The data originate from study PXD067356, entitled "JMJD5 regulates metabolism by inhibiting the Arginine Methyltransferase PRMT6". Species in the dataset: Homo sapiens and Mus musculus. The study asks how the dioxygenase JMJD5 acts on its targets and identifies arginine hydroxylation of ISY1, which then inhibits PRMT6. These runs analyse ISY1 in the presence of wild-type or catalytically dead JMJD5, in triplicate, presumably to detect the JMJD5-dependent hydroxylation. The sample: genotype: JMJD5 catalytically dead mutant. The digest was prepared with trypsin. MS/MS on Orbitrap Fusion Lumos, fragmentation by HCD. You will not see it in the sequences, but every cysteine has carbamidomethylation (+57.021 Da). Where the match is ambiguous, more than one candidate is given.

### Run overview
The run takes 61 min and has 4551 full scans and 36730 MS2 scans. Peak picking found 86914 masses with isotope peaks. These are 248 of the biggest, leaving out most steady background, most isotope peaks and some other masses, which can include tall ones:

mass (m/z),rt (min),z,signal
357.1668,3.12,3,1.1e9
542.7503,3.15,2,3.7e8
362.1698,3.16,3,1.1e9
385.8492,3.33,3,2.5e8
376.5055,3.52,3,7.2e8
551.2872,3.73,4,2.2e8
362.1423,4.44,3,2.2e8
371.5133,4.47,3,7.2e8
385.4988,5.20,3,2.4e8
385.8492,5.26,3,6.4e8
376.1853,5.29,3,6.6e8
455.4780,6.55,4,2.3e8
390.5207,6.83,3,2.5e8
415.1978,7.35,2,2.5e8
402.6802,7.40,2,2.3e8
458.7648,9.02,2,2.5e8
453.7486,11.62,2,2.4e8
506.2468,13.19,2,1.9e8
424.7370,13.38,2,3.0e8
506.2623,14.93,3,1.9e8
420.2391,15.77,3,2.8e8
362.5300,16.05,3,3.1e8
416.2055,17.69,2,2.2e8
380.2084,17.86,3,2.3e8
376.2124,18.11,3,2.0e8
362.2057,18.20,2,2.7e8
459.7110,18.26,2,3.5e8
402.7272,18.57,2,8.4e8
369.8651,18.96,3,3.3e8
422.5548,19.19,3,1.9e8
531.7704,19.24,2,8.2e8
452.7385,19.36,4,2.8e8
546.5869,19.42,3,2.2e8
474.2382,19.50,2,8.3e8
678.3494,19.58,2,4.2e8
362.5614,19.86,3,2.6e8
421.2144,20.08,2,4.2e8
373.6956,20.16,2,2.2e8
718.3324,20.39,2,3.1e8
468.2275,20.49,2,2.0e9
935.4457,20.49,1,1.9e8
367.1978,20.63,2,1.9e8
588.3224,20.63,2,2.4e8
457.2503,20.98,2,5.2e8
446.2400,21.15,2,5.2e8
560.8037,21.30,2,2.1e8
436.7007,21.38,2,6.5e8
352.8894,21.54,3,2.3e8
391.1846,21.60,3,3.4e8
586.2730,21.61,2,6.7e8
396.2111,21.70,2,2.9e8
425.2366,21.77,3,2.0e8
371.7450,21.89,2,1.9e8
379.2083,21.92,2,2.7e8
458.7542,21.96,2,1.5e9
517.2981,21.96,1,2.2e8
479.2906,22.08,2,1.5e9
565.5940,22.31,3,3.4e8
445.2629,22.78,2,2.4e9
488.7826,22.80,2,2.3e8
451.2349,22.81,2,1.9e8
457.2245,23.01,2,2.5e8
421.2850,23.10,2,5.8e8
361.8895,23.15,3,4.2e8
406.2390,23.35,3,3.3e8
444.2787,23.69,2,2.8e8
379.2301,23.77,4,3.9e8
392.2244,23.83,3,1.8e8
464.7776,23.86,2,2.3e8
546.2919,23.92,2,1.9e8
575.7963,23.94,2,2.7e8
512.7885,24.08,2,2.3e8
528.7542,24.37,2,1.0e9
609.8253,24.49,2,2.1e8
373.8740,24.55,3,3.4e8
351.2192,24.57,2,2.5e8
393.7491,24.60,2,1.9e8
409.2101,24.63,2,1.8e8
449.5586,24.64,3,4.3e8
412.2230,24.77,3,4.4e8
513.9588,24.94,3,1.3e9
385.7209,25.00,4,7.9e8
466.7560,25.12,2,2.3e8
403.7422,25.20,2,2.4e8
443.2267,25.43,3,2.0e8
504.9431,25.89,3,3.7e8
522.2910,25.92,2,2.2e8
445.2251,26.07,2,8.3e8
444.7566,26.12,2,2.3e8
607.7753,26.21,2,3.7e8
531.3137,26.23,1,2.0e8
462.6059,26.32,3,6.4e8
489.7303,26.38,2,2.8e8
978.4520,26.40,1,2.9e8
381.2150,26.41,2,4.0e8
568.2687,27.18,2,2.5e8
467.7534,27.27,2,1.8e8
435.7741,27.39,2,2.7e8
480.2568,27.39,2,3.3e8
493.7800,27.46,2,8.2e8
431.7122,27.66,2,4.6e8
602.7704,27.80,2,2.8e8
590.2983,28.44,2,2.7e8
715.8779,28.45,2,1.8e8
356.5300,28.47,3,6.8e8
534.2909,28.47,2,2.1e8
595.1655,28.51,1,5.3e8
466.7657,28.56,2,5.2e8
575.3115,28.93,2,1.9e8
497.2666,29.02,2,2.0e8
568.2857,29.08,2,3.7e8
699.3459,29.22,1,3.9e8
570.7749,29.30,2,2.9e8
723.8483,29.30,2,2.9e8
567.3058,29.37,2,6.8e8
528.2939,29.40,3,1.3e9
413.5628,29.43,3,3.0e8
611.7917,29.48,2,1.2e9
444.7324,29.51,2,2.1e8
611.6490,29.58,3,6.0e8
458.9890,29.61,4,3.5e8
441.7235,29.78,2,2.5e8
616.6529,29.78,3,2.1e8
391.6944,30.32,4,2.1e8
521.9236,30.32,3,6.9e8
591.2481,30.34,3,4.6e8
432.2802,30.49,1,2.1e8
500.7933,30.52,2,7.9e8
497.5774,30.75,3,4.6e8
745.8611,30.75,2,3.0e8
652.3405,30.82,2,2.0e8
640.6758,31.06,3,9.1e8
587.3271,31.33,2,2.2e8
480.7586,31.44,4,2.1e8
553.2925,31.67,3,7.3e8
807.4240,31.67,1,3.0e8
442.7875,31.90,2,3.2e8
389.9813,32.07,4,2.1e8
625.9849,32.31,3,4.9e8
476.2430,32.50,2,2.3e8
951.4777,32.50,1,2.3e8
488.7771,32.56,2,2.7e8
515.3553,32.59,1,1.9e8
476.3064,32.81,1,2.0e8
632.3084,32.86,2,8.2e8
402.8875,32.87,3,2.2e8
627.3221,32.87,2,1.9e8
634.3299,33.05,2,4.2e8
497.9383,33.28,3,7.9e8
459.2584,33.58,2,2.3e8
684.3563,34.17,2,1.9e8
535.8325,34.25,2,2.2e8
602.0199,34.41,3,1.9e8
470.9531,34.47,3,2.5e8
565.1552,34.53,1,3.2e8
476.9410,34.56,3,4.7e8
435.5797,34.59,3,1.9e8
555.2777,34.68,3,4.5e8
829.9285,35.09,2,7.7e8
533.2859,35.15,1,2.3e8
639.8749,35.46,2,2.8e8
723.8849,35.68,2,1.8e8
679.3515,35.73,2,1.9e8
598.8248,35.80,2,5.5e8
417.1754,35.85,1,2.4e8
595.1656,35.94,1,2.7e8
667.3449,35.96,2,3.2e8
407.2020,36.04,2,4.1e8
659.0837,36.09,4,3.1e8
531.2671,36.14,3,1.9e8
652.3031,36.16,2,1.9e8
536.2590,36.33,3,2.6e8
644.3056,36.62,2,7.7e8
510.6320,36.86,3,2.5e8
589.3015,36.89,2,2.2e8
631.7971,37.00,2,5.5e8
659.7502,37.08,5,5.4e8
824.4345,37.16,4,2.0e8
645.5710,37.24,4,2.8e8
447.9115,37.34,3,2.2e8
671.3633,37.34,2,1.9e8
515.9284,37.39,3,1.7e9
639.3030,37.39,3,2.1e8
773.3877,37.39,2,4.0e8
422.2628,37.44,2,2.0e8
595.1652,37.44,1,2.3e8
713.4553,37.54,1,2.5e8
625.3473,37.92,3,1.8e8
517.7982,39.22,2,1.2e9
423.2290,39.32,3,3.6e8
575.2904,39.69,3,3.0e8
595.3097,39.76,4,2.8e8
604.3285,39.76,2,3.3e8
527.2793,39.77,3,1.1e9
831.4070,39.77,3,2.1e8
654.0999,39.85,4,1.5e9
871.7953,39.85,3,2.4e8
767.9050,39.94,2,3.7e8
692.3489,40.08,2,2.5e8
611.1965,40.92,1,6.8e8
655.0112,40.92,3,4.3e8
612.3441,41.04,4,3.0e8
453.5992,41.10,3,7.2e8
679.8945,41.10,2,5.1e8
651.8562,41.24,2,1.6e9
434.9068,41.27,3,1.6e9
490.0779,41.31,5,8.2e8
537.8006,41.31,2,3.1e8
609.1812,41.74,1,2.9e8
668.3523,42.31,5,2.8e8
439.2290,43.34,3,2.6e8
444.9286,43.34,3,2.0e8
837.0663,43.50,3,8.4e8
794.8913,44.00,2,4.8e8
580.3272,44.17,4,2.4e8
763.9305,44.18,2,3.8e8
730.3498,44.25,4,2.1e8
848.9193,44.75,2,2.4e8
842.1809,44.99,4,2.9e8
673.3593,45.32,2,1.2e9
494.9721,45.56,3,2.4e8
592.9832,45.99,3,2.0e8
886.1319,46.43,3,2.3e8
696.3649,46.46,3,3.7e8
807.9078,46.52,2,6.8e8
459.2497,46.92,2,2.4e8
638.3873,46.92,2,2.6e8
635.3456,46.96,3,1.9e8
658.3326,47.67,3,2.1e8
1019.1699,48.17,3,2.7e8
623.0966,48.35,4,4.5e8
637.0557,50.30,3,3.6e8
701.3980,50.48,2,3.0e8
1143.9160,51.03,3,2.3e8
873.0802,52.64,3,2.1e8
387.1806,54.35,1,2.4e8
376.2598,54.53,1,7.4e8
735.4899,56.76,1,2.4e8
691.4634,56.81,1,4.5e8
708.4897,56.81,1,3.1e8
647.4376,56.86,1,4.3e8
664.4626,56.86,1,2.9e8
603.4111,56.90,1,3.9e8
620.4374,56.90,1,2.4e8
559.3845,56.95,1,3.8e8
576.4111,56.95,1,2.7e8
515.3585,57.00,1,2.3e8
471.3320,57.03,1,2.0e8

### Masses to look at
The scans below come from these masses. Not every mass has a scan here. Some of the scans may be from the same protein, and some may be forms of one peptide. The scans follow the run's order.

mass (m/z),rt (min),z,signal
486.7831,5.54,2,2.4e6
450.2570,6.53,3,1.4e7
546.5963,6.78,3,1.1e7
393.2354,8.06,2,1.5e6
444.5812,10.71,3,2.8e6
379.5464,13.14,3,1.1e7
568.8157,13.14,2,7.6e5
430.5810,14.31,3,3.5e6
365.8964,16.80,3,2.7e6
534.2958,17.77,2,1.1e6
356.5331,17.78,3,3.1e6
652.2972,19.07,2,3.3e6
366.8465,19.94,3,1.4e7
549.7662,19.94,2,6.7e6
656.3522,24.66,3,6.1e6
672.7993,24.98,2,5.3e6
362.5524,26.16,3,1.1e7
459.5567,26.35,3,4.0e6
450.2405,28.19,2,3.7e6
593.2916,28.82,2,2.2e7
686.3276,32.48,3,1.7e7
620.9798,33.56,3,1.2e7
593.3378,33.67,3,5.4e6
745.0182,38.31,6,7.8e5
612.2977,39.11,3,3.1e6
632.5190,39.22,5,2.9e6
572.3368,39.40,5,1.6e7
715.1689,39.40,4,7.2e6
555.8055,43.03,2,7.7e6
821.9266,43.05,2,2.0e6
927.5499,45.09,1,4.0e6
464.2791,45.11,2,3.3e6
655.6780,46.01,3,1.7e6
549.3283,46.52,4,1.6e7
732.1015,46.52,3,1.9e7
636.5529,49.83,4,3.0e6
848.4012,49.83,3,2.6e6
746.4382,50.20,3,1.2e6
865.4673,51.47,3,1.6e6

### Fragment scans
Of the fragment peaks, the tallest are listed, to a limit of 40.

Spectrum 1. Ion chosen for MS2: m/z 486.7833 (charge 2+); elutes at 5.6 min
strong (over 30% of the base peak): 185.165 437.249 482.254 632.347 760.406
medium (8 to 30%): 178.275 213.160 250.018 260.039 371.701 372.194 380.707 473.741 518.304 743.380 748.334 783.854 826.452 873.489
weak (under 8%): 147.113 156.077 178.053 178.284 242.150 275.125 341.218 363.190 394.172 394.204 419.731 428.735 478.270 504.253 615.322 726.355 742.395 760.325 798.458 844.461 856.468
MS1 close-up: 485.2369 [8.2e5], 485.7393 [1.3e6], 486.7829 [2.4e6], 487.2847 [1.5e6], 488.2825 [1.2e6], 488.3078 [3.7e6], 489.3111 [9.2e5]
Explained peaks:
147.11  y1
518.30  y5
632.35  y6
760.41  y7
380.71  y7++
873.49  y8
437.25  y8++
213.16  b2
341.22  b3
826.45  b8
615.32  y6-NH3
742.40  y7-H2O
743.38  y7-NH3
371.70  y7-H2O++
372.19  y7-NH3++
856.47  y8-NH3
428.74  y8-NH3++
185.17  a2
798.46  a8
478.27  p-NH3++
242.15  internal-LQ
Suggested sequence: VLQNGRSAK (99%)

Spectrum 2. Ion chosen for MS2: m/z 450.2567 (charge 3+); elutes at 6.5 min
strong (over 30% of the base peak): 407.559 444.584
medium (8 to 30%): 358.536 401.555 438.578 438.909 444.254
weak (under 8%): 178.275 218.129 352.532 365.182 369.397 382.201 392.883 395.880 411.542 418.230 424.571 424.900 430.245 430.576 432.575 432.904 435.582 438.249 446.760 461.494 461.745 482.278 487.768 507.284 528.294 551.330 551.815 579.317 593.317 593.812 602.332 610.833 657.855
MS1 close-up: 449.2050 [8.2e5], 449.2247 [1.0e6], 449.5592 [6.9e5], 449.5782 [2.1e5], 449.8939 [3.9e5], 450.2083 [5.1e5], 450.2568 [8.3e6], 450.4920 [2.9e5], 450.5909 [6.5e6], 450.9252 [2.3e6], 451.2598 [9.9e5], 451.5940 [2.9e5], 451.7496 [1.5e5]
Explained peaks:
551.33  y4
446.76  y7++
482.28  y8++
528.29  b9++
438.25  y7-NH3++
551.82  y9-NH3++
602.33  y10-NH3++
593.32  b10-NH3++
444.25  p-H2O+++
444.58  p-NH3+++
Suggested sequence: QTRAGQRTRFK (90%)

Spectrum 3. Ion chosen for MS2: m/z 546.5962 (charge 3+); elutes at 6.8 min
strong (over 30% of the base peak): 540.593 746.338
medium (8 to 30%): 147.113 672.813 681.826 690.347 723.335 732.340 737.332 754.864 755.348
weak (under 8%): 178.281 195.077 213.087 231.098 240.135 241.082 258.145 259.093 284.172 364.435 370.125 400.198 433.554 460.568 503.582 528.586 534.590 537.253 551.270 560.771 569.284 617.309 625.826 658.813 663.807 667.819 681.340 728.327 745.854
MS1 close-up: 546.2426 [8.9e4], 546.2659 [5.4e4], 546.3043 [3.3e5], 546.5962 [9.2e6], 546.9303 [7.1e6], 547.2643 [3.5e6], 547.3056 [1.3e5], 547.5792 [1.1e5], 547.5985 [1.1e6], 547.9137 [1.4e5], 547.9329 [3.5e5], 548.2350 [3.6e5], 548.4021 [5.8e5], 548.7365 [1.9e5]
Explained peaks:
147.11  y1
537.25  y5
569.28  y10++
625.83  y11++
690.35  y12++
460.57  y12+++
754.86  y13++
503.58  y13+++
259.09  b2
551.27  b9++
746.34  b13++
258.15  y2-H2O
560.77  y10-NH3++
617.31  y11-NH3++
681.34  y12-H2O++
241.08  b2-H2O
370.13  b3-H2O
672.81  b12-H2O++
737.33  b13-H2O++
231.10  a2
540.59  p-H2O+++
Suggested sequence: EEELSRNSRSSSEK (99%)

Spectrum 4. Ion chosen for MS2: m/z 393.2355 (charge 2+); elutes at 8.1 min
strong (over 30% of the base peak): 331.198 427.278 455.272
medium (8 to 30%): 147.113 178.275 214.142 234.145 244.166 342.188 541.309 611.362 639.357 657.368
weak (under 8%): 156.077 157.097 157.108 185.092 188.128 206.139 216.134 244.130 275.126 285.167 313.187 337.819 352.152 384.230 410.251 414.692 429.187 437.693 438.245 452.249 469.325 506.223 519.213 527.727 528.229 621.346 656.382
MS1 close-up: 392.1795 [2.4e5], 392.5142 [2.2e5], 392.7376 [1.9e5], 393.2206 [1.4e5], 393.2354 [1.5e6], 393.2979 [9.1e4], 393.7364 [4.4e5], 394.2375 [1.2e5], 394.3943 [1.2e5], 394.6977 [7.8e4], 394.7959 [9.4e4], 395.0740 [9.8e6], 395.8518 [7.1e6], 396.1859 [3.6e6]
Explained peaks:
147.11  y1
234.15  y2
331.20  y3
285.17  b2
342.19  b3
455.27  b4
639.36  b6
216.13  y2-H2O
313.19  y3-H2O
438.25  b4-NH3
621.35  b6-H2O
427.28  a4
611.36  a6
384.23  p-H2O++
157.10  internal-PS-CO
185.09  internal-PS
Suggested sequence: RQGIPSK (95%)

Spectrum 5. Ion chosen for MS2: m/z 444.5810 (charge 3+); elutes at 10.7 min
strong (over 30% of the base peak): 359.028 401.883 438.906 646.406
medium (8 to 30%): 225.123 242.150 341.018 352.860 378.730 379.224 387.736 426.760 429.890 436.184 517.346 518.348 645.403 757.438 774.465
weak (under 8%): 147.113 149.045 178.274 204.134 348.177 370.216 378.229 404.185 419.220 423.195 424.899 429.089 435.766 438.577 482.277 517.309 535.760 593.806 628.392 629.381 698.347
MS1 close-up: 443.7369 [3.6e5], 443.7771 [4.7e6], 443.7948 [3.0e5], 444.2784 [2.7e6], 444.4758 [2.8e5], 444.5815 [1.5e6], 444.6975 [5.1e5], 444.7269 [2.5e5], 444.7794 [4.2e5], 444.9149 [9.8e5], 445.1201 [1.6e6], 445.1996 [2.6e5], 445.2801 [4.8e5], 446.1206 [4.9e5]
Explained peaks:
147.11  y1
482.28  y8++
423.20  b4-NH3
438.58  p-H2O+++
438.91  p-NH3+++
Suggested sequence: [Gln->pyro-Glu]-QTRAGQRTRFK (60%)

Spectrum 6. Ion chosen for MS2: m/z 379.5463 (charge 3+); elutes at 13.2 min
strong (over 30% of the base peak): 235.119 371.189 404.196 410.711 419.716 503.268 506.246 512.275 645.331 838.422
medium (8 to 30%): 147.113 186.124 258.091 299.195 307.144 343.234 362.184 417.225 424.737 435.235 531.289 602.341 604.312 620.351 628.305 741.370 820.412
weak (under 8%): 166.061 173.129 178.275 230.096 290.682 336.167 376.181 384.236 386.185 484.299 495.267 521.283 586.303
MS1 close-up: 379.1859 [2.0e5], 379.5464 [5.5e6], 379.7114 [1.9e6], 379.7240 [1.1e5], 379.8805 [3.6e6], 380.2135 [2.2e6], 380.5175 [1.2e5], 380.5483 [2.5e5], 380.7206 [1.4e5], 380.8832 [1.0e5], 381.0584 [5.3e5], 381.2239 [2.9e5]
Explained peaks:
147.11  y1
307.14  y2
404.20  y3
503.27  y4
604.31  y5
741.37  y6
371.19  y6++
838.42  y7
419.72  y7++
512.28  y9++
386.19  y3-H2O
586.30  y5-H2O
362.18  y6-H2O++
820.41  y7-H2O
410.71  y7-H2O++
186.12  internal-GK
230.10  internal-PC-CO
235.12  internal-PH
258.09  internal-PC
336.17  internal-PHT
435.24  internal-PHTV
Suggested sequence: IGKPHTVPCK (99%)

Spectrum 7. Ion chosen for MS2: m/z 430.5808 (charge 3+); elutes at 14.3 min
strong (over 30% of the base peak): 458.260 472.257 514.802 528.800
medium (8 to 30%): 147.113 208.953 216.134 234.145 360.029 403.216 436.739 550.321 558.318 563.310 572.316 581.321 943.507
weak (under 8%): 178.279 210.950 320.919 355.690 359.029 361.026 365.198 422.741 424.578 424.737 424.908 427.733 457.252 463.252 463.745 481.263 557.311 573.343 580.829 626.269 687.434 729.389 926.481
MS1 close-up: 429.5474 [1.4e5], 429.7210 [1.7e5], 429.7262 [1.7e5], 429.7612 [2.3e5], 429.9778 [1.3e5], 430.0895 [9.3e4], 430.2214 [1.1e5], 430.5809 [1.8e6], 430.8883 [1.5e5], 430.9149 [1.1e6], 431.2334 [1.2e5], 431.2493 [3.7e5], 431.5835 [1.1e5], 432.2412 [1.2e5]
Explained peaks:
147.11  y1
234.15  y2
436.74  b8++
943.51  b9
472.26  b9++
528.80  b10++
572.32  b11++
216.13  y2-H2O
558.32  y11-H2O++
481.26  b4-NH3
427.73  b8-H2O++
926.48  b9-NH3
463.25  b9-H2O++
463.75  b9-NH3++
563.31  b11-H2O++
424.58  p-H2O+++
424.91  p-NH3+++
Suggested sequence: RNRAISSSAISK (90%)

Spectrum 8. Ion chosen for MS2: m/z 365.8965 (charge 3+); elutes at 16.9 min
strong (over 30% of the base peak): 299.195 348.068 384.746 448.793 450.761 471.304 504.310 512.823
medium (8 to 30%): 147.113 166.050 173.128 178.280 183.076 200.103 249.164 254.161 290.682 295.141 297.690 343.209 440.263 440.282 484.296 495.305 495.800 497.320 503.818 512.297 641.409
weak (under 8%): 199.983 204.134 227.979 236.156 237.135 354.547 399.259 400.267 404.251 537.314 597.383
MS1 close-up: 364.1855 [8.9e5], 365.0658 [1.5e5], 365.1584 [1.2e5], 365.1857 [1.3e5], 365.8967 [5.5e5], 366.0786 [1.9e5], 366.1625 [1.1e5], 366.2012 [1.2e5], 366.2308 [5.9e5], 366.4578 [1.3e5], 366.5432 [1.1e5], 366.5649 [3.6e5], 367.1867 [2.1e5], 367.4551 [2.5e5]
Explained peaks:
147.11  y1
471.30  y4
236.16  y4++
641.41  y6
399.26  y7++
448.79  y8++
512.82  y9++
200.10  b2
512.30  b5
440.28  y8-NH3++
504.31  y9-NH3++
183.08  b2-NH3
484.30  a5
254.16  internal-PR
Suggested sequence: AQVRGLPRAK (99%)

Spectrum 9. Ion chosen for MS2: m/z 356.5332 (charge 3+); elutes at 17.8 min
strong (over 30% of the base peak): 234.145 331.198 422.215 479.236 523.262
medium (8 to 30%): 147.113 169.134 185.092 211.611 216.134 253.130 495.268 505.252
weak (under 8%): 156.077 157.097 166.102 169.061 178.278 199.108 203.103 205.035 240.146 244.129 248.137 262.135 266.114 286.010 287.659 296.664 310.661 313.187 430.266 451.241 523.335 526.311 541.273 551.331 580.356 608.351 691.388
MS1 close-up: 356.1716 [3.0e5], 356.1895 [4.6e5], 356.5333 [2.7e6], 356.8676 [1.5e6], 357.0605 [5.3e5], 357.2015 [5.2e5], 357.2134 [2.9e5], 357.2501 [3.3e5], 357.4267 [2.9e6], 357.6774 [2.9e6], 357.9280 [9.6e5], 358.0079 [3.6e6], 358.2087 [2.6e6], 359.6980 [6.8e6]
Explained peaks:
147.11  y1
234.15  y2
331.20  y3
166.10  y3++
430.27  y4
541.27  b5
216.13  y2-H2O
313.19  y3-H2O
157.10  y3-H2O++
169.06  b2-H2O
266.11  b3-H2O
422.22  b4-H2O
211.61  b4-H2O++
523.26  b5-H2O
262.14  b5-H2O++
310.66  b6-H2O++
185.09  internal-PS
199.11  internal-TP
551.33  internal-PRTPV
Suggested sequence: EGPRTPVPSK (99%)

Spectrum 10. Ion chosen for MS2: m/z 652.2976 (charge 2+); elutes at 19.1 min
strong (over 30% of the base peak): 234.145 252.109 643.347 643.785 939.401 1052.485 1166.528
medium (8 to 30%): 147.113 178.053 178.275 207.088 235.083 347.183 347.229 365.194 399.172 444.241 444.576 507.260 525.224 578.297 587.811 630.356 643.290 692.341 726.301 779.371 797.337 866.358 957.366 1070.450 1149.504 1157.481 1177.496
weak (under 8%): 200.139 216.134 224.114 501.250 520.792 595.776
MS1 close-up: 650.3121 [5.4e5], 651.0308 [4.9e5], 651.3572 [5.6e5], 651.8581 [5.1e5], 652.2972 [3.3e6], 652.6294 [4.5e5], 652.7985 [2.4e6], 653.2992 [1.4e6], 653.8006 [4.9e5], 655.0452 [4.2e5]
Explained peaks:
147.11  y1
234.15  y2
347.23  y3
507.26  y4
578.30  y5
692.34  y6
779.37  y7
939.40  y8
1052.49  y9
1166.53  y10
252.11  b2
365.19  b3
525.22  b4
726.30  b6
797.34  b7
399.17  b7++
957.37  b8
1070.45  b9
1157.48  b10
216.13  y2-H2O
1149.50  y10-NH3
235.08  b2-NH3
347.18  b3-H2O
224.11  a2
643.29  p-H2O++
643.79  p-NH3++
Suggested sequence: HNLCSNACLSK (99%)

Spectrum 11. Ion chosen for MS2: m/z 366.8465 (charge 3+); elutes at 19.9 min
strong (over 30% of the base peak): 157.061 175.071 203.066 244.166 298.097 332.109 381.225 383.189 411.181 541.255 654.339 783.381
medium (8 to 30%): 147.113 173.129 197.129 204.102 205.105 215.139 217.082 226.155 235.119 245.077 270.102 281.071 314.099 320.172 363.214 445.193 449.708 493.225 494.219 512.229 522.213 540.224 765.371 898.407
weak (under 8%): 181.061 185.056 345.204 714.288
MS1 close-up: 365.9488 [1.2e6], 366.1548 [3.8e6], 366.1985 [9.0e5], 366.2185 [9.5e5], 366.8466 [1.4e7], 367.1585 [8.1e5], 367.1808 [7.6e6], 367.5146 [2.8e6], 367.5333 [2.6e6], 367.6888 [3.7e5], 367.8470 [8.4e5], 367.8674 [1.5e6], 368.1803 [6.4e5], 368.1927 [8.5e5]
Explained peaks:
147.11  y1
244.17  y2
381.23  y3
541.26  y4
654.34  y5
783.38  y6
898.41  y7
449.71  y7++
493.23  y8++
445.19  b4
226.16  y2-H2O
363.21  y3-H2O
765.37  y6-H2O
383.19  y6-H2O++
173.13  a2
175.07  internal-SD-CO
185.06  internal-SD-H2O
203.07  internal-SD
217.08  internal-DE-CO
235.12  internal-HP
245.08  internal-DE
270.10  internal-CH-CO
298.10  internal-CH
314.10  internal-SDE-H2O
332.11  internal-SDE
411.18  internal-LCH
540.22  internal-ELCH
Suggested sequence: ISDELCHPK (99%)

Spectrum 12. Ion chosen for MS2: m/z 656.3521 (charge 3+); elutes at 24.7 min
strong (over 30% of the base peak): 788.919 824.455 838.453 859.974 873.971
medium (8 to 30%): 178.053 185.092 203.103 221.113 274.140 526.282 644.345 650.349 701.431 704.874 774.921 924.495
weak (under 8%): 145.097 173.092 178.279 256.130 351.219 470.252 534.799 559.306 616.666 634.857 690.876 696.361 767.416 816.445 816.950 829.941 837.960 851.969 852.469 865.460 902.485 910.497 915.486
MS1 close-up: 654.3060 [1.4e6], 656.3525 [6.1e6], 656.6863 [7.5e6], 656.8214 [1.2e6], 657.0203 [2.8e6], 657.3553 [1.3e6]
Explained peaks: no ion series assigned
Suggested sequence: unknown

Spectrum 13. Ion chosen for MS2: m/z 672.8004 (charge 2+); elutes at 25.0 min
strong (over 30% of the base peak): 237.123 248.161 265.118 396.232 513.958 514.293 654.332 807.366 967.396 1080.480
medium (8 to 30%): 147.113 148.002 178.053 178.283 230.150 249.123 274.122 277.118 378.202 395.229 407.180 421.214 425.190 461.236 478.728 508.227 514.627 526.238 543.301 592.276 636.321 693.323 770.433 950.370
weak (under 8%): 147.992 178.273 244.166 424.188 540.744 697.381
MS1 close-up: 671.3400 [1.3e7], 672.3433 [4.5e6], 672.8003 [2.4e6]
Explained peaks:
147.11  y1
461.24  y4
592.28  y5
693.32  y6
807.37  y7
967.40  y8
1080.48  y9
540.74  y9++
265.12  b2
378.20  b3
950.37  y8-NH3
237.12  a2
274.12  internal-LC
Suggested sequence: TYLCNTMGQEK (99%)

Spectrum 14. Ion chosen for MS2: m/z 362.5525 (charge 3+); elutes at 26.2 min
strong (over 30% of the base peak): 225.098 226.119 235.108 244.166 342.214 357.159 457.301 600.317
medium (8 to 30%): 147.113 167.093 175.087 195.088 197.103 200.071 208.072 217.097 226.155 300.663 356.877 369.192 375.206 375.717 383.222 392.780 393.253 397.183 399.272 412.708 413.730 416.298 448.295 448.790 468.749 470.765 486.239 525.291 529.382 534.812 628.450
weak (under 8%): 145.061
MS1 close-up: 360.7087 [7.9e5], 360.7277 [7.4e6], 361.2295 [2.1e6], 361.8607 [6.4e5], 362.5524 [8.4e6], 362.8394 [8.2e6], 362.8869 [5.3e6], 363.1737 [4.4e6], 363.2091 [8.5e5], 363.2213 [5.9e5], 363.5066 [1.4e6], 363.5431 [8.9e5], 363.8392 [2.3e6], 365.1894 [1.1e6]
Explained peaks:
147.11  y1
416.30  y3
529.38  y4
628.45  y5
392.78  y6++
457.30  y7++
413.73  b6++
399.27  y3-NH3
448.30  y7-H2O++
448.79  y7-NH3++
145.06  a1
356.88  p-NH3+++
Suggested sequence: [Carbamyl]-EERVIRLK (50%)

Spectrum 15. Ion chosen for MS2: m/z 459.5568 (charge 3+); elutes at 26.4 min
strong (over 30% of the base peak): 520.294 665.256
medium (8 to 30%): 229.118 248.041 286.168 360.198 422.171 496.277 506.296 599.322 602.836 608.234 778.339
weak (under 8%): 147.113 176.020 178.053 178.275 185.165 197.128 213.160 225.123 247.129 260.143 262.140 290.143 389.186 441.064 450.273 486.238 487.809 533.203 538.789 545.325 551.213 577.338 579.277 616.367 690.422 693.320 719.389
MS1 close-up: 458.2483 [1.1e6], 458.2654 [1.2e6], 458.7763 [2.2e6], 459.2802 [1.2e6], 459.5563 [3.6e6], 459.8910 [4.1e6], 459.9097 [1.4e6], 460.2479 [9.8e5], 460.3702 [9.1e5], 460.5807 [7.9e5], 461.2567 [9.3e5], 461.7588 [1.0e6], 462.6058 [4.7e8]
Explained peaks:
147.11  y1
262.14  y2
422.17  y3
551.21  y4
608.23  y5
665.26  y6
778.34  y7
260.14  b2
389.19  b3
486.24  b4
599.32  b5
533.20  y4-H2O
Suggested sequence: MKEPLLGGECDK (99%)

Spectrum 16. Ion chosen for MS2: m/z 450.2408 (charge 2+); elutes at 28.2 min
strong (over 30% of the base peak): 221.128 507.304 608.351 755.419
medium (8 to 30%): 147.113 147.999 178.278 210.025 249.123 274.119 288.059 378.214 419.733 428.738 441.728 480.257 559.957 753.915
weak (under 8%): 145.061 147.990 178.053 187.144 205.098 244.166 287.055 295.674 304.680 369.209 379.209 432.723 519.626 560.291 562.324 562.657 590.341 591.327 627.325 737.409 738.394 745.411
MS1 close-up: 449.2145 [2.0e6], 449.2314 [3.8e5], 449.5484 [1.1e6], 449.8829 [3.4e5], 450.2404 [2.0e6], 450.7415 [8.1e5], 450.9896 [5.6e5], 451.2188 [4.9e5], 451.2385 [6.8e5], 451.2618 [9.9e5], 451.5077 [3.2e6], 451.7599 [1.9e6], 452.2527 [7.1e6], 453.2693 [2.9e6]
Explained peaks: no ion series assigned
Suggested sequence: unknown

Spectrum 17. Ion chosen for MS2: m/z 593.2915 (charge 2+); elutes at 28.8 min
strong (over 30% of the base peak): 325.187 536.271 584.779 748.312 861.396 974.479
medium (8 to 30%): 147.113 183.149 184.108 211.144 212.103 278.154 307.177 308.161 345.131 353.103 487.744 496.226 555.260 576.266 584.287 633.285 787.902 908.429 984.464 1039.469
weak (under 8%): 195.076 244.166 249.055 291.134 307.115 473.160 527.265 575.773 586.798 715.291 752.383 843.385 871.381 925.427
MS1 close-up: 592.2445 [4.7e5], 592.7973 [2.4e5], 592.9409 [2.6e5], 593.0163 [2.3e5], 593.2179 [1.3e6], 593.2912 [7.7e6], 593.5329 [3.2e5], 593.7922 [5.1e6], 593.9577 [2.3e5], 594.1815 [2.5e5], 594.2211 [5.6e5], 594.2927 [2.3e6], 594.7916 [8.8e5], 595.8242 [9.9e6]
Explained peaks:
147.11  y1
278.15  y2
496.23  y4
633.29  y5
748.31  y6
861.40  y7
974.48  y8
487.74  y8++
536.27  y9++
212.10  b2
325.19  b3
908.43  b8
1039.47  b9
843.39  y7-H2O
527.27  y9-H2O++
195.08  b2-NH3
307.18  b3-H2O
308.16  b3-NH3
184.11  a2
584.29  p-H2O++
584.78  p-NH3++
183.15  internal-PL-CO
211.14  internal-PL
Suggested sequence: NPLIDHSMMK (99%)

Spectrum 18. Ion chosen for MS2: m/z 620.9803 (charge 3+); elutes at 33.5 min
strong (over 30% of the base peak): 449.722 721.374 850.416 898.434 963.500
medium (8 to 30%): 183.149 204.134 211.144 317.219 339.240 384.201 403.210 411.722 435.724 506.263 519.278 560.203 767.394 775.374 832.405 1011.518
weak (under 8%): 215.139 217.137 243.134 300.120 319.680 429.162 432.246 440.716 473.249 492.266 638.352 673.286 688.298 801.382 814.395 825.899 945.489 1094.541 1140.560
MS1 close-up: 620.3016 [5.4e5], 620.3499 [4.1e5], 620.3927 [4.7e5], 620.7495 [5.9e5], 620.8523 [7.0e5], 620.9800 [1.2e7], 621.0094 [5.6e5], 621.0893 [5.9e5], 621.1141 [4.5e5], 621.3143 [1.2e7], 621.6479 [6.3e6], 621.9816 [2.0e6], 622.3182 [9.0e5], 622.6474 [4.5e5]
Explained peaks:
204.13  y2
317.22  y3
432.25  y4
519.28  y5
721.37  y7
850.42  y8
963.50  y9
1094.54  y10
825.90  y15++
211.14  b2
339.24  b3
638.35  b6
319.68  b6++
767.39  b7
384.20  b7++
898.43  b8
449.72  b8++
1011.52  b9
506.26  b9++
1140.56  b10
832.41  y8-H2O
945.49  y9-H2O
473.25  y9-H2O++
440.72  b8-H2O++
183.15  a2
215.14  internal-IE-CO
243.13  internal-IE
300.12  internal-PSD
429.16  internal-PSDE
560.20  internal-PSDEM
673.29  internal-PSDEMI
Suggested sequence: PLKPSDEMIETTSDLGK (99%)

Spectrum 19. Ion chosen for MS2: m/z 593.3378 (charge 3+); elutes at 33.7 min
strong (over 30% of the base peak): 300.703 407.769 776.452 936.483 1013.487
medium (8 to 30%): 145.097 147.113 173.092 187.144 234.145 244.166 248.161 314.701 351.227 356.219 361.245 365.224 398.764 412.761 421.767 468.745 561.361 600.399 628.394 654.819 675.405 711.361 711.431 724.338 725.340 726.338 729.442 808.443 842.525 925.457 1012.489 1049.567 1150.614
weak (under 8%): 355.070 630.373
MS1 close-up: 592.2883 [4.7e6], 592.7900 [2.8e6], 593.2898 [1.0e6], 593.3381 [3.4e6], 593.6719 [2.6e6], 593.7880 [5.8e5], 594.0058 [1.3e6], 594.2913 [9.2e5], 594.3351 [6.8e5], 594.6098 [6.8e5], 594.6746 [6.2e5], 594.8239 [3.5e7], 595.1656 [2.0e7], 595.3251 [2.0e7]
Explained peaks:
147.11  y1
248.16  y2
361.25  y3
561.36  y5
675.41  y6
776.45  y7
936.48  y8
468.75  y8++
1049.57  y9
1150.61  y10
628.39  b5
314.70  b5++
729.44  b6
365.22  b6++
842.53  b7
421.77  b7++
711.43  b6-H2O
356.22  b6-H2O++
412.76  b7-H2O++
600.40  a5
Suggested sequence: RKPFVTICTNSILTK (99%)

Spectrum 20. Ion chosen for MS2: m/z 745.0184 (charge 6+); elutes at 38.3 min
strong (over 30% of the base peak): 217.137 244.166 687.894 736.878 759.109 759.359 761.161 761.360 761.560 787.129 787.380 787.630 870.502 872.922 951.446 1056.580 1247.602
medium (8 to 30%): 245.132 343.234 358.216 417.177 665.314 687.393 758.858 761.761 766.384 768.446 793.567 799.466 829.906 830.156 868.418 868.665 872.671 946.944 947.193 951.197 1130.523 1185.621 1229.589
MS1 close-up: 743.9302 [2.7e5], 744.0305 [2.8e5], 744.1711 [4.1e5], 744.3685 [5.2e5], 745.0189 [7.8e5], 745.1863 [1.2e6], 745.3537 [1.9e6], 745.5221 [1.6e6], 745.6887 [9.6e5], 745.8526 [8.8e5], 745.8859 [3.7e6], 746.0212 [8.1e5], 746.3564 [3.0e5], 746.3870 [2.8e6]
Explained peaks:
768.45  y6
245.13  b2
358.22  b3
665.31  b5
217.14  a2
Suggested sequence: MLLFCPGCGNGLIVEEGQRCHRFACNTCPYVHNITRK (60%)
Further peaks fit a co-eluting peptide: FGTEWAQNTIVPK/2 at m/z 745.88, with y2 244.17, y3 343.23, y7 799.47, y8 870.50, y9 1056.58, y10 1185.62, b11 1247.60

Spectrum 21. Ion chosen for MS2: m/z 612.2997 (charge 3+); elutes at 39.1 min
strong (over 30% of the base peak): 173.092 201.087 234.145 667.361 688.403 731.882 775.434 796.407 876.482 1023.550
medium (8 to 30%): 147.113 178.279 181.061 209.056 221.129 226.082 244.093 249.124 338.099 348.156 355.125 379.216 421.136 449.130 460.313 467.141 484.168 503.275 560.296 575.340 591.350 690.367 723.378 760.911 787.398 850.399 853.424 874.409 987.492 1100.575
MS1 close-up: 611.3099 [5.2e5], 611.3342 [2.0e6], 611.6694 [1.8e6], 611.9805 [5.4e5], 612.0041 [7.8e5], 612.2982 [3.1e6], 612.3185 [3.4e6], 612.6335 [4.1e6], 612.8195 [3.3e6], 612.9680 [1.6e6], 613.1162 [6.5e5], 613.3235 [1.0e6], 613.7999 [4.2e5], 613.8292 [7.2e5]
Explained peaks:
147.11  y1
234.15  y2
460.31  y4
575.34  y5
690.37  y6
850.40  y7
560.30  y9++
667.36  y11++
731.88  y12++
796.41  y13++
853.42  y14++
244.09  b2
787.40  y13-H2O++
226.08  b2-H2O
355.13  b3-H2O
484.17  b4-H2O
Suggested sequence: ENEELTRICDDLISK (99%)

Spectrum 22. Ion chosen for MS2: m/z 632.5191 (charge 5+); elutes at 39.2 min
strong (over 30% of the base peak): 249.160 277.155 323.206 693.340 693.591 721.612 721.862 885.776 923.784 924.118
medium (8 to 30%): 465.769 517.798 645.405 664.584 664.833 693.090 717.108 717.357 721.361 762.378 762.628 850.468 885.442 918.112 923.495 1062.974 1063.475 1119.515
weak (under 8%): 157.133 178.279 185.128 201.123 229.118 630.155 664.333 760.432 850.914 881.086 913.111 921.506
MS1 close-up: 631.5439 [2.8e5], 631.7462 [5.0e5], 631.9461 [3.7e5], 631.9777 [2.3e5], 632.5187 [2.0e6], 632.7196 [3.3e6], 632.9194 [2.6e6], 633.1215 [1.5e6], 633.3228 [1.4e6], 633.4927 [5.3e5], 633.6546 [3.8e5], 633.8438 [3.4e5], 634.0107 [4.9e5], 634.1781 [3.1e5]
Explained peaks:
645.41  y6
323.21  y6++
760.43  y7
923.50  y8
885.44  y22+++
923.78  y23+++
277.16  b2
249.16  a2
885.78  y22+++ 13C
924.12  y23+++ 13C
Suggested sequence: IYIDSNNNPERFLRENPYYDSRVVGK (60%)

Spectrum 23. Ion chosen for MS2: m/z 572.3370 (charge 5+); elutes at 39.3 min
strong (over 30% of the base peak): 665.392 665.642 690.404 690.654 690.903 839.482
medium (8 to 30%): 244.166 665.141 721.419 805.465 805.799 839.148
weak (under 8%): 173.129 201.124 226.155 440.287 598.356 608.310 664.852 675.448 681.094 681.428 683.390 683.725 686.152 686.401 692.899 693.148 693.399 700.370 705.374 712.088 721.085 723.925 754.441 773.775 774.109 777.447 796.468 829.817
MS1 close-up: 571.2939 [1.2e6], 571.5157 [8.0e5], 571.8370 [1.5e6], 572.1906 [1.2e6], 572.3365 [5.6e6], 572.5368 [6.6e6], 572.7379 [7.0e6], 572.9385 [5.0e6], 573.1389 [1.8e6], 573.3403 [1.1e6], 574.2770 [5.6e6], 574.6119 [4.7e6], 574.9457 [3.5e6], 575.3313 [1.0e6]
Explained peaks:
244.17  y2
440.29  y4
598.36  y6
723.93  y15++
681.09  y20+++
201.12  b2
683.39  b20+++
721.09  b21+++
839.15  b25+++
226.16  y2-H2O
173.13  a2
681.43  y20+++ 13C
683.73  b20+++ 13C
721.42  b21+++ 13C
839.48  b25+++ 13C
Suggested sequence: VTGRCGSVLVRLIPAPRGTGIVSAPVPK (90%)

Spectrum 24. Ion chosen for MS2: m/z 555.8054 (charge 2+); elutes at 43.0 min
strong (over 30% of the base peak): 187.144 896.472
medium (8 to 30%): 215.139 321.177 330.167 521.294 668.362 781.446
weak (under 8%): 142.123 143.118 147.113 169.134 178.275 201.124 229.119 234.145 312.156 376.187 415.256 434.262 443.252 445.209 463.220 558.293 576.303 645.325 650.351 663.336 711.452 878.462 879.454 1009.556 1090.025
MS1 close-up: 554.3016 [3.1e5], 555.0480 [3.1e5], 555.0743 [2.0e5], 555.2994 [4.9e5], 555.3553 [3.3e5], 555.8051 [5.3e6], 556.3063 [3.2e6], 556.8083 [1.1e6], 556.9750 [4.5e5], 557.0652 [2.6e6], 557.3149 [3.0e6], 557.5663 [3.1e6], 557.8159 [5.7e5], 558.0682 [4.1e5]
Explained peaks:
147.11  y1
234.15  y2
321.18  y3
434.26  y4
521.29  y5
668.36  y6
781.45  y7
896.47  y8
1009.56  y9
215.14  b2
330.17  b3
443.25  b4
650.35  y6-H2O
878.46  y8-H2O
879.45  y8-NH3
312.16  b3-H2O
187.14  a2
415.26  a4
201.12  internal-SL
229.12  internal-ID
376.19  internal-DIF
463.22  internal-DIFS
Suggested sequence: TIDIFSLSSK (99%)

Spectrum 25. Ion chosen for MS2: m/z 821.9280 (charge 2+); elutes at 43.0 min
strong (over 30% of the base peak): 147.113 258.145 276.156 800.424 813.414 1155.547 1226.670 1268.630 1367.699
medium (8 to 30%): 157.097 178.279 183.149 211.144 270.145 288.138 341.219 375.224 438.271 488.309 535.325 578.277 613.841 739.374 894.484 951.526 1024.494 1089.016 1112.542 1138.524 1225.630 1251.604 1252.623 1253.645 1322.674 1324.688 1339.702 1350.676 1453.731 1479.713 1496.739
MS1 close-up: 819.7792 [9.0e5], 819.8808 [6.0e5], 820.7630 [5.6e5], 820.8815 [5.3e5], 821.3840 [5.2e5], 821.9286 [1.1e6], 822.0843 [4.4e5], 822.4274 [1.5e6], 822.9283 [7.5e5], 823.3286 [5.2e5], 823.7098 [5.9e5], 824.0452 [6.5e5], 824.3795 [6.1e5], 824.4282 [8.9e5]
Explained peaks:
147.11  y1
276.16  y2
375.22  y3
488.31  y4
1226.67  y10
613.84  y10++
157.10  b1
288.14  b2
1155.55  b9
578.28  b9++
1268.63  b10
1367.70  b11
1496.74  b12
258.15  y2-H2O
1138.52  b9-NH3
1251.60  b10-NH3
1350.68  b11-NH3
1479.71  b12-NH3
1339.70  a11
813.41  p-NH3++
739.37  internal-PERLNE
Suggested sequence: [Carbamyl]-LMEPERLNEIVEK (85%)

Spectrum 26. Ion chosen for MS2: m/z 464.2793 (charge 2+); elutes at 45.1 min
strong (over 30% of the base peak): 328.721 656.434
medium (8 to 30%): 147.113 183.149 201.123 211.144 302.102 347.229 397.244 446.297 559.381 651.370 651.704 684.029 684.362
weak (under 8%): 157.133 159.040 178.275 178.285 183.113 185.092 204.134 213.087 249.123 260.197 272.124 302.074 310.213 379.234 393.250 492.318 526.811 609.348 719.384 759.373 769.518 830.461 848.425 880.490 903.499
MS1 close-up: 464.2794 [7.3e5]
Explained peaks:
147.11  y1
260.20  y2
347.23  y3
446.30  y4
559.38  y5
656.43  y6
328.72  y6++
769.52  y7
159.04  b1
272.12  b2
183.11  internal-SI-H2O
183.15  internal-LP-CO
201.12  internal-SI
211.14  internal-LP
310.21  internal-PLV
397.24  internal-PLVS
Suggested sequence: [Carbamyl]-DLPLVSIK (90%)

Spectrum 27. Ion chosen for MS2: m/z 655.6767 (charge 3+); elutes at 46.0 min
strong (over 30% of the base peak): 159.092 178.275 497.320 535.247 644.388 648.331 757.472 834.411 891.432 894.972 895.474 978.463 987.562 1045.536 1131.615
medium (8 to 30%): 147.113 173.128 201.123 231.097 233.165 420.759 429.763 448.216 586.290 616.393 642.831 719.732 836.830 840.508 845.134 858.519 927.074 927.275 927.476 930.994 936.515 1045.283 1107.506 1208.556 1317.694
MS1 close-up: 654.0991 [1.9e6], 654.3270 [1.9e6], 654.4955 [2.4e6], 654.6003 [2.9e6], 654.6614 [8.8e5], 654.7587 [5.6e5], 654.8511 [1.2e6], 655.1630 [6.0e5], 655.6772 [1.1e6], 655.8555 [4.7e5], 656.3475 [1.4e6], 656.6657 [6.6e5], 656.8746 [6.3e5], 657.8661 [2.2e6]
Explained peaks:
448.22  y4
535.25  y5
648.33  y6
834.41  y7
891.43  y8
978.46  y9
1107.51  y10
1208.56  y11
497.32  b4
644.39  b5
757.47  b6
858.52  b7
429.76  b7++
987.56  b8
1131.62  b10
1317.69  b11
894.97  b15++
840.51  b7-H2O
420.76  b7-H2O++
616.39  a5
173.13  internal-IS-CO
201.12  internal-IS
231.10  internal-TE
159.09  Imm-W
895.47  b15++ 13C
Suggested sequence: RILNFLTESGWISRDAS (99%)

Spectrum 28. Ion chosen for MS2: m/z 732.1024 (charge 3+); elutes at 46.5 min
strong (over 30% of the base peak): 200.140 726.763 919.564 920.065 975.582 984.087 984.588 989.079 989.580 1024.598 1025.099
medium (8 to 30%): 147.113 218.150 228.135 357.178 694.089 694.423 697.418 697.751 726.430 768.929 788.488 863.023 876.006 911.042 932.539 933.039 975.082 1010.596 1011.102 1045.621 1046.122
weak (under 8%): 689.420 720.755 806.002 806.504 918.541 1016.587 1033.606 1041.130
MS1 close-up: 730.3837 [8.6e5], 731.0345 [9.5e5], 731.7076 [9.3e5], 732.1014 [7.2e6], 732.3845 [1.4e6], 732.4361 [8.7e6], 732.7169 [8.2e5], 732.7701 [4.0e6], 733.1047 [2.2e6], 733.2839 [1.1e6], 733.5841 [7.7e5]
Explained peaks:
147.11  y1
218.15  y2
806.00  y14++
863.02  y15++
919.56  y16++
984.09  y17++
694.09  y18+++
228.14  b2
357.18  b3
768.93  b13++
932.54  b16++
989.08  b17++
1024.60  b18++
975.08  y17-H2O++
975.58  y17-NH3++
200.14  a2
726.43  p-NH3+++
694.42  y18+++ 13C
726.76  p-NH3+++ 13C
806.50  y14++ 13C
920.07  y16++ 13C
933.04  b16++ 13C
984.59  y17++ 13C
989.58  b17++ 13C
1025.10  b18++ 13C
Suggested sequence: NLELNGLILRERDLTILAK (99%)

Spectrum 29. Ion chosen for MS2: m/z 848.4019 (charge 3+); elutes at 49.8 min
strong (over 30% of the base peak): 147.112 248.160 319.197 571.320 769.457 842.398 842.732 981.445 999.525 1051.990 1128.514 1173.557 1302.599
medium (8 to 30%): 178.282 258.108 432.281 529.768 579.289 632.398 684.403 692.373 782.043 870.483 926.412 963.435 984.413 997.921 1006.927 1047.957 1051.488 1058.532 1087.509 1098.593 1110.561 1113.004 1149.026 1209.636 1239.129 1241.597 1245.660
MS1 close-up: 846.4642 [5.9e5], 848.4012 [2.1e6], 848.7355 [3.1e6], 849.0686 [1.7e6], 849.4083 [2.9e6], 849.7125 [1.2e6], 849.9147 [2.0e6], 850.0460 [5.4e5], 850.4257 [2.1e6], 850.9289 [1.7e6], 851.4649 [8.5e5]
Explained peaks:
147.11  y1
248.16  y2
319.20  y3
432.28  y4
632.40  y6
769.46  y7
1058.53  y9
529.77  y9++
1173.56  y10
1302.60  y11
926.41  y15++
1051.49  y17++
258.11  b3
579.29  b6
692.37  b7
981.45  b9
1128.51  b10
1241.60  b11
1006.93  b17++
1113.00  b19++
963.44  b9-H2O
997.92  b17-H2O++
842.40  p-H2O+++
842.73  p-NH3+++
1051.99  y17++ 13C
Suggested sequence: EAGLAHLCEFIEDCEHTVLATK (99%)

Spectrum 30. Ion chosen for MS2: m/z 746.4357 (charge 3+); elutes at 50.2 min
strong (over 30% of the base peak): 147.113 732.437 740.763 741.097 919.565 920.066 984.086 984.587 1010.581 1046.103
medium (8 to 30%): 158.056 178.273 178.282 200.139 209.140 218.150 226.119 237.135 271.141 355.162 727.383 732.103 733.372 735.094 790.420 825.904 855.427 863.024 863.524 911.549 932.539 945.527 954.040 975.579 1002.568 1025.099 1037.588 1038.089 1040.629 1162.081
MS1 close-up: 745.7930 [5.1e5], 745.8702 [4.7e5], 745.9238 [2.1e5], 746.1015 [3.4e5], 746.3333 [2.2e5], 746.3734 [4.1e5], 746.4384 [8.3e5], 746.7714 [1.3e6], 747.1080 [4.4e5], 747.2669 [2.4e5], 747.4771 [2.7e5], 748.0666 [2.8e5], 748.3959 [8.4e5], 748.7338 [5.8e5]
Explained peaks:
147.11  y1
218.15  y2
863.02  y15++
919.57  y16++
984.09  y17++
1040.63  y18++
158.06  b1
271.14  b2
954.04  b16++
1010.58  b17++
1046.10  b18++
200.14  y2-H2O
975.58  y17-NH3++
945.53  b16-NH3++
1037.59  b18-NH3++
740.76  p-NH3+++
741.10  p-NH3+++ 13C
863.52  y15++ 13C
920.07  y16++ 13C
984.59  y17++ 13C
1038.09  b18-NH3++ 13C
Suggested sequence: [Carbamyl]-NLELNGLILRERDLTILAK (35%)

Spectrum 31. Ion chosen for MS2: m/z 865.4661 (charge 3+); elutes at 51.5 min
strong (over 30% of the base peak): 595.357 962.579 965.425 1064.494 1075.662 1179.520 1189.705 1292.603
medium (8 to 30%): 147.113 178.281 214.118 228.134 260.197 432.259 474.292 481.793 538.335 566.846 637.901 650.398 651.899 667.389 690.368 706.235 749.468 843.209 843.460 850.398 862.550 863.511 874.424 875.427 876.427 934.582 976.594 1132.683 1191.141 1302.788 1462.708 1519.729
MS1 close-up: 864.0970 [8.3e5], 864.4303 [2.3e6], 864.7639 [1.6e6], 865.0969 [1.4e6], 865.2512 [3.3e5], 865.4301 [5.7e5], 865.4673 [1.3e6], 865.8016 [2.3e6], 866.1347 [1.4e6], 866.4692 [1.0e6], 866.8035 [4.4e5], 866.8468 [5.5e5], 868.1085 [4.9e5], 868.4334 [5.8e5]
Explained peaks:
147.11  y1
260.20  y2
474.29  y4
690.37  y6
850.40  y7
965.43  y8
1064.49  y9
1179.52  y10
1292.60  y11
1462.71  y13
1519.73  y14
1191.14  y22++
214.12  b2
667.39  b6
863.51  b8
432.26  b8++
962.58  b9
481.79  b9++
1075.66  b10
538.34  b10++
1132.68  b11
566.85  b11++
1189.71  b12
595.36  b12++
1302.79  b13
651.90  b13++
934.58  a9
228.13  internal-IGG
650.40  internal-PSRLPV
Suggested sequence: VNPSRLPVVIGGLLDVDCSEDVIK (99%)

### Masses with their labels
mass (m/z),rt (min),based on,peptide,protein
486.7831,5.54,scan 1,VLQNGRSAK,CEP78
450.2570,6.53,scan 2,QTRAGQRTRFK,RPS2
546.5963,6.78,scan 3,EEELSRNSRSSSEK,CEP78
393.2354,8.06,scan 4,RQGIPSK,TADA2B
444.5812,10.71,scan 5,[Gln->pyro-Glu]-QTRAGQRTRFK (uncertain),"RPS2, if the peptide is right"
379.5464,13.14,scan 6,IGKPHTVPCK,RPS2
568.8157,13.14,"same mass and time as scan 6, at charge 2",IGKPHTVPCK,RPS2
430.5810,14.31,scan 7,RNRAISSSAISK,CPSF7
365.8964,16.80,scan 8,AQVRGLPRAK,KAT2A
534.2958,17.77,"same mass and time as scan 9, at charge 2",EGPRTPVPSK,COPG2
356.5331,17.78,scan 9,EGPRTPVPSK,COPG2
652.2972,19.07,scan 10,HNLCSNACLSK,ZMYM1
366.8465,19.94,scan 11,ISDELCHPK,ZMYM1
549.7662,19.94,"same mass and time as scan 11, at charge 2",ISDELCHPK,ZMYM1
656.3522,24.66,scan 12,not assigned,-
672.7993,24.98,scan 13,TYLCNTMGQEK,ZMYM1
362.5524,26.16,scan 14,[Carbamyl]-EERVIRLK (uncertain),"CEP78, if the peptide is right"
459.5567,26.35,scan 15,MKEPLLGGECDK,ZMYM1
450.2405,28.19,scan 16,not assigned,-
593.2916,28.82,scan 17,NPLIDHSMMK,CEP78
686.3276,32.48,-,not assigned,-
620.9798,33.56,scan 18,PLKPSDEMIETTSDLGK,ZMYM1
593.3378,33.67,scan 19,RKPFVTICTNSILTK,ZMYM1
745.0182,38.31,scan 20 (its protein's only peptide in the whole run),MLLFCPGCGNGLIVEEGQRCHRFACNTCPYVHNITRK (uncertain),"POLR3K, if the peptide is right (rests on one peptide)"
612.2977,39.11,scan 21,ENEELTRICDDLISK,TACC3
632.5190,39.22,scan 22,IYIDSNNNPERFLRENPYYDSRVVGK (uncertain),"CLTC, if the peptide is right"
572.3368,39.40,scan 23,VTGRCGSVLVRLIPAPRGTGIVSAPVPK,RPS2
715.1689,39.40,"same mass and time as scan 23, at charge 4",VTGRCGSVLVRLIPAPRGTGIVSAPVPK,RPS2
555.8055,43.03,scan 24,TIDIFSLSSK,ZMYM1
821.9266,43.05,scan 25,[Carbamyl]-LMEPERLNEIVEK,ZMYM1
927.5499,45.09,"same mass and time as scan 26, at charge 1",[Carbamyl]-DLPLVSIK,CEP78
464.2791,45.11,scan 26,[Carbamyl]-DLPLVSIK,CEP78
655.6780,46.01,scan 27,RILNFLTESGWISRDAS,TADA2B
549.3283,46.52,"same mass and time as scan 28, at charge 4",NLELNGLILRERDLTILAK,CEP78
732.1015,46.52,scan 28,NLELNGLILRERDLTILAK,CEP78
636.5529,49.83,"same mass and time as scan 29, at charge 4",EAGLAHLCEFIEDCEHTVLATK,COPG2
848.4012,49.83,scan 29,EAGLAHLCEFIEDCEHTVLATK,COPG2
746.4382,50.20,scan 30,[Carbamyl]-NLELNGLILRERDLTILAK (only a guess),"CEP78, if the peptide is right"
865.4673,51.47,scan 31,VNPSRLPVVIGGLLDVDCSEDVIK,CLTC

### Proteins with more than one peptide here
- Scans 1, 3, 17, 26 and 28: 5 peptides of Centrosomal protein of 78 kDa (CEP78, Q5JTW2). These scans cover residues 67-74, 124-142, 294-303, 309-317 and 669-682 of its 689 residues. Scans 14 and 30 may belong here too.
- Scans 2, 6 and 23: 3 peptides of Small ribosomal subunit protein uS5 (RPS2, P15880). These scans cover residues 115-125 and 174-211 of its 293 residues. Scan 5 may belong here too.
- Scans 4 and 27: 2 peptides of Transcriptional adapter 2-beta (TADA2B, Q86TJ2). These scans cover residues 384-390 and 404-420 of its 420 residues.
- Scans 9 and 29: 2 peptides of Coatomer subunit gamma-2 (COPG2, Q9UBF2). These scans cover residues 433-454 and 462-471 of its 871 residues.
- Scans 10, 11, 13, 15, 18, 19, 24 and 25: 8 peptides of Zinc finger MYM-type protein 1 (ZMYM1, Q5SVZ6). These scans cover residues 1-12, 175-189, 210-220, 282-298, 433-441, 883-892, 1095-1105 and 1122-1134 of its 1142 residues.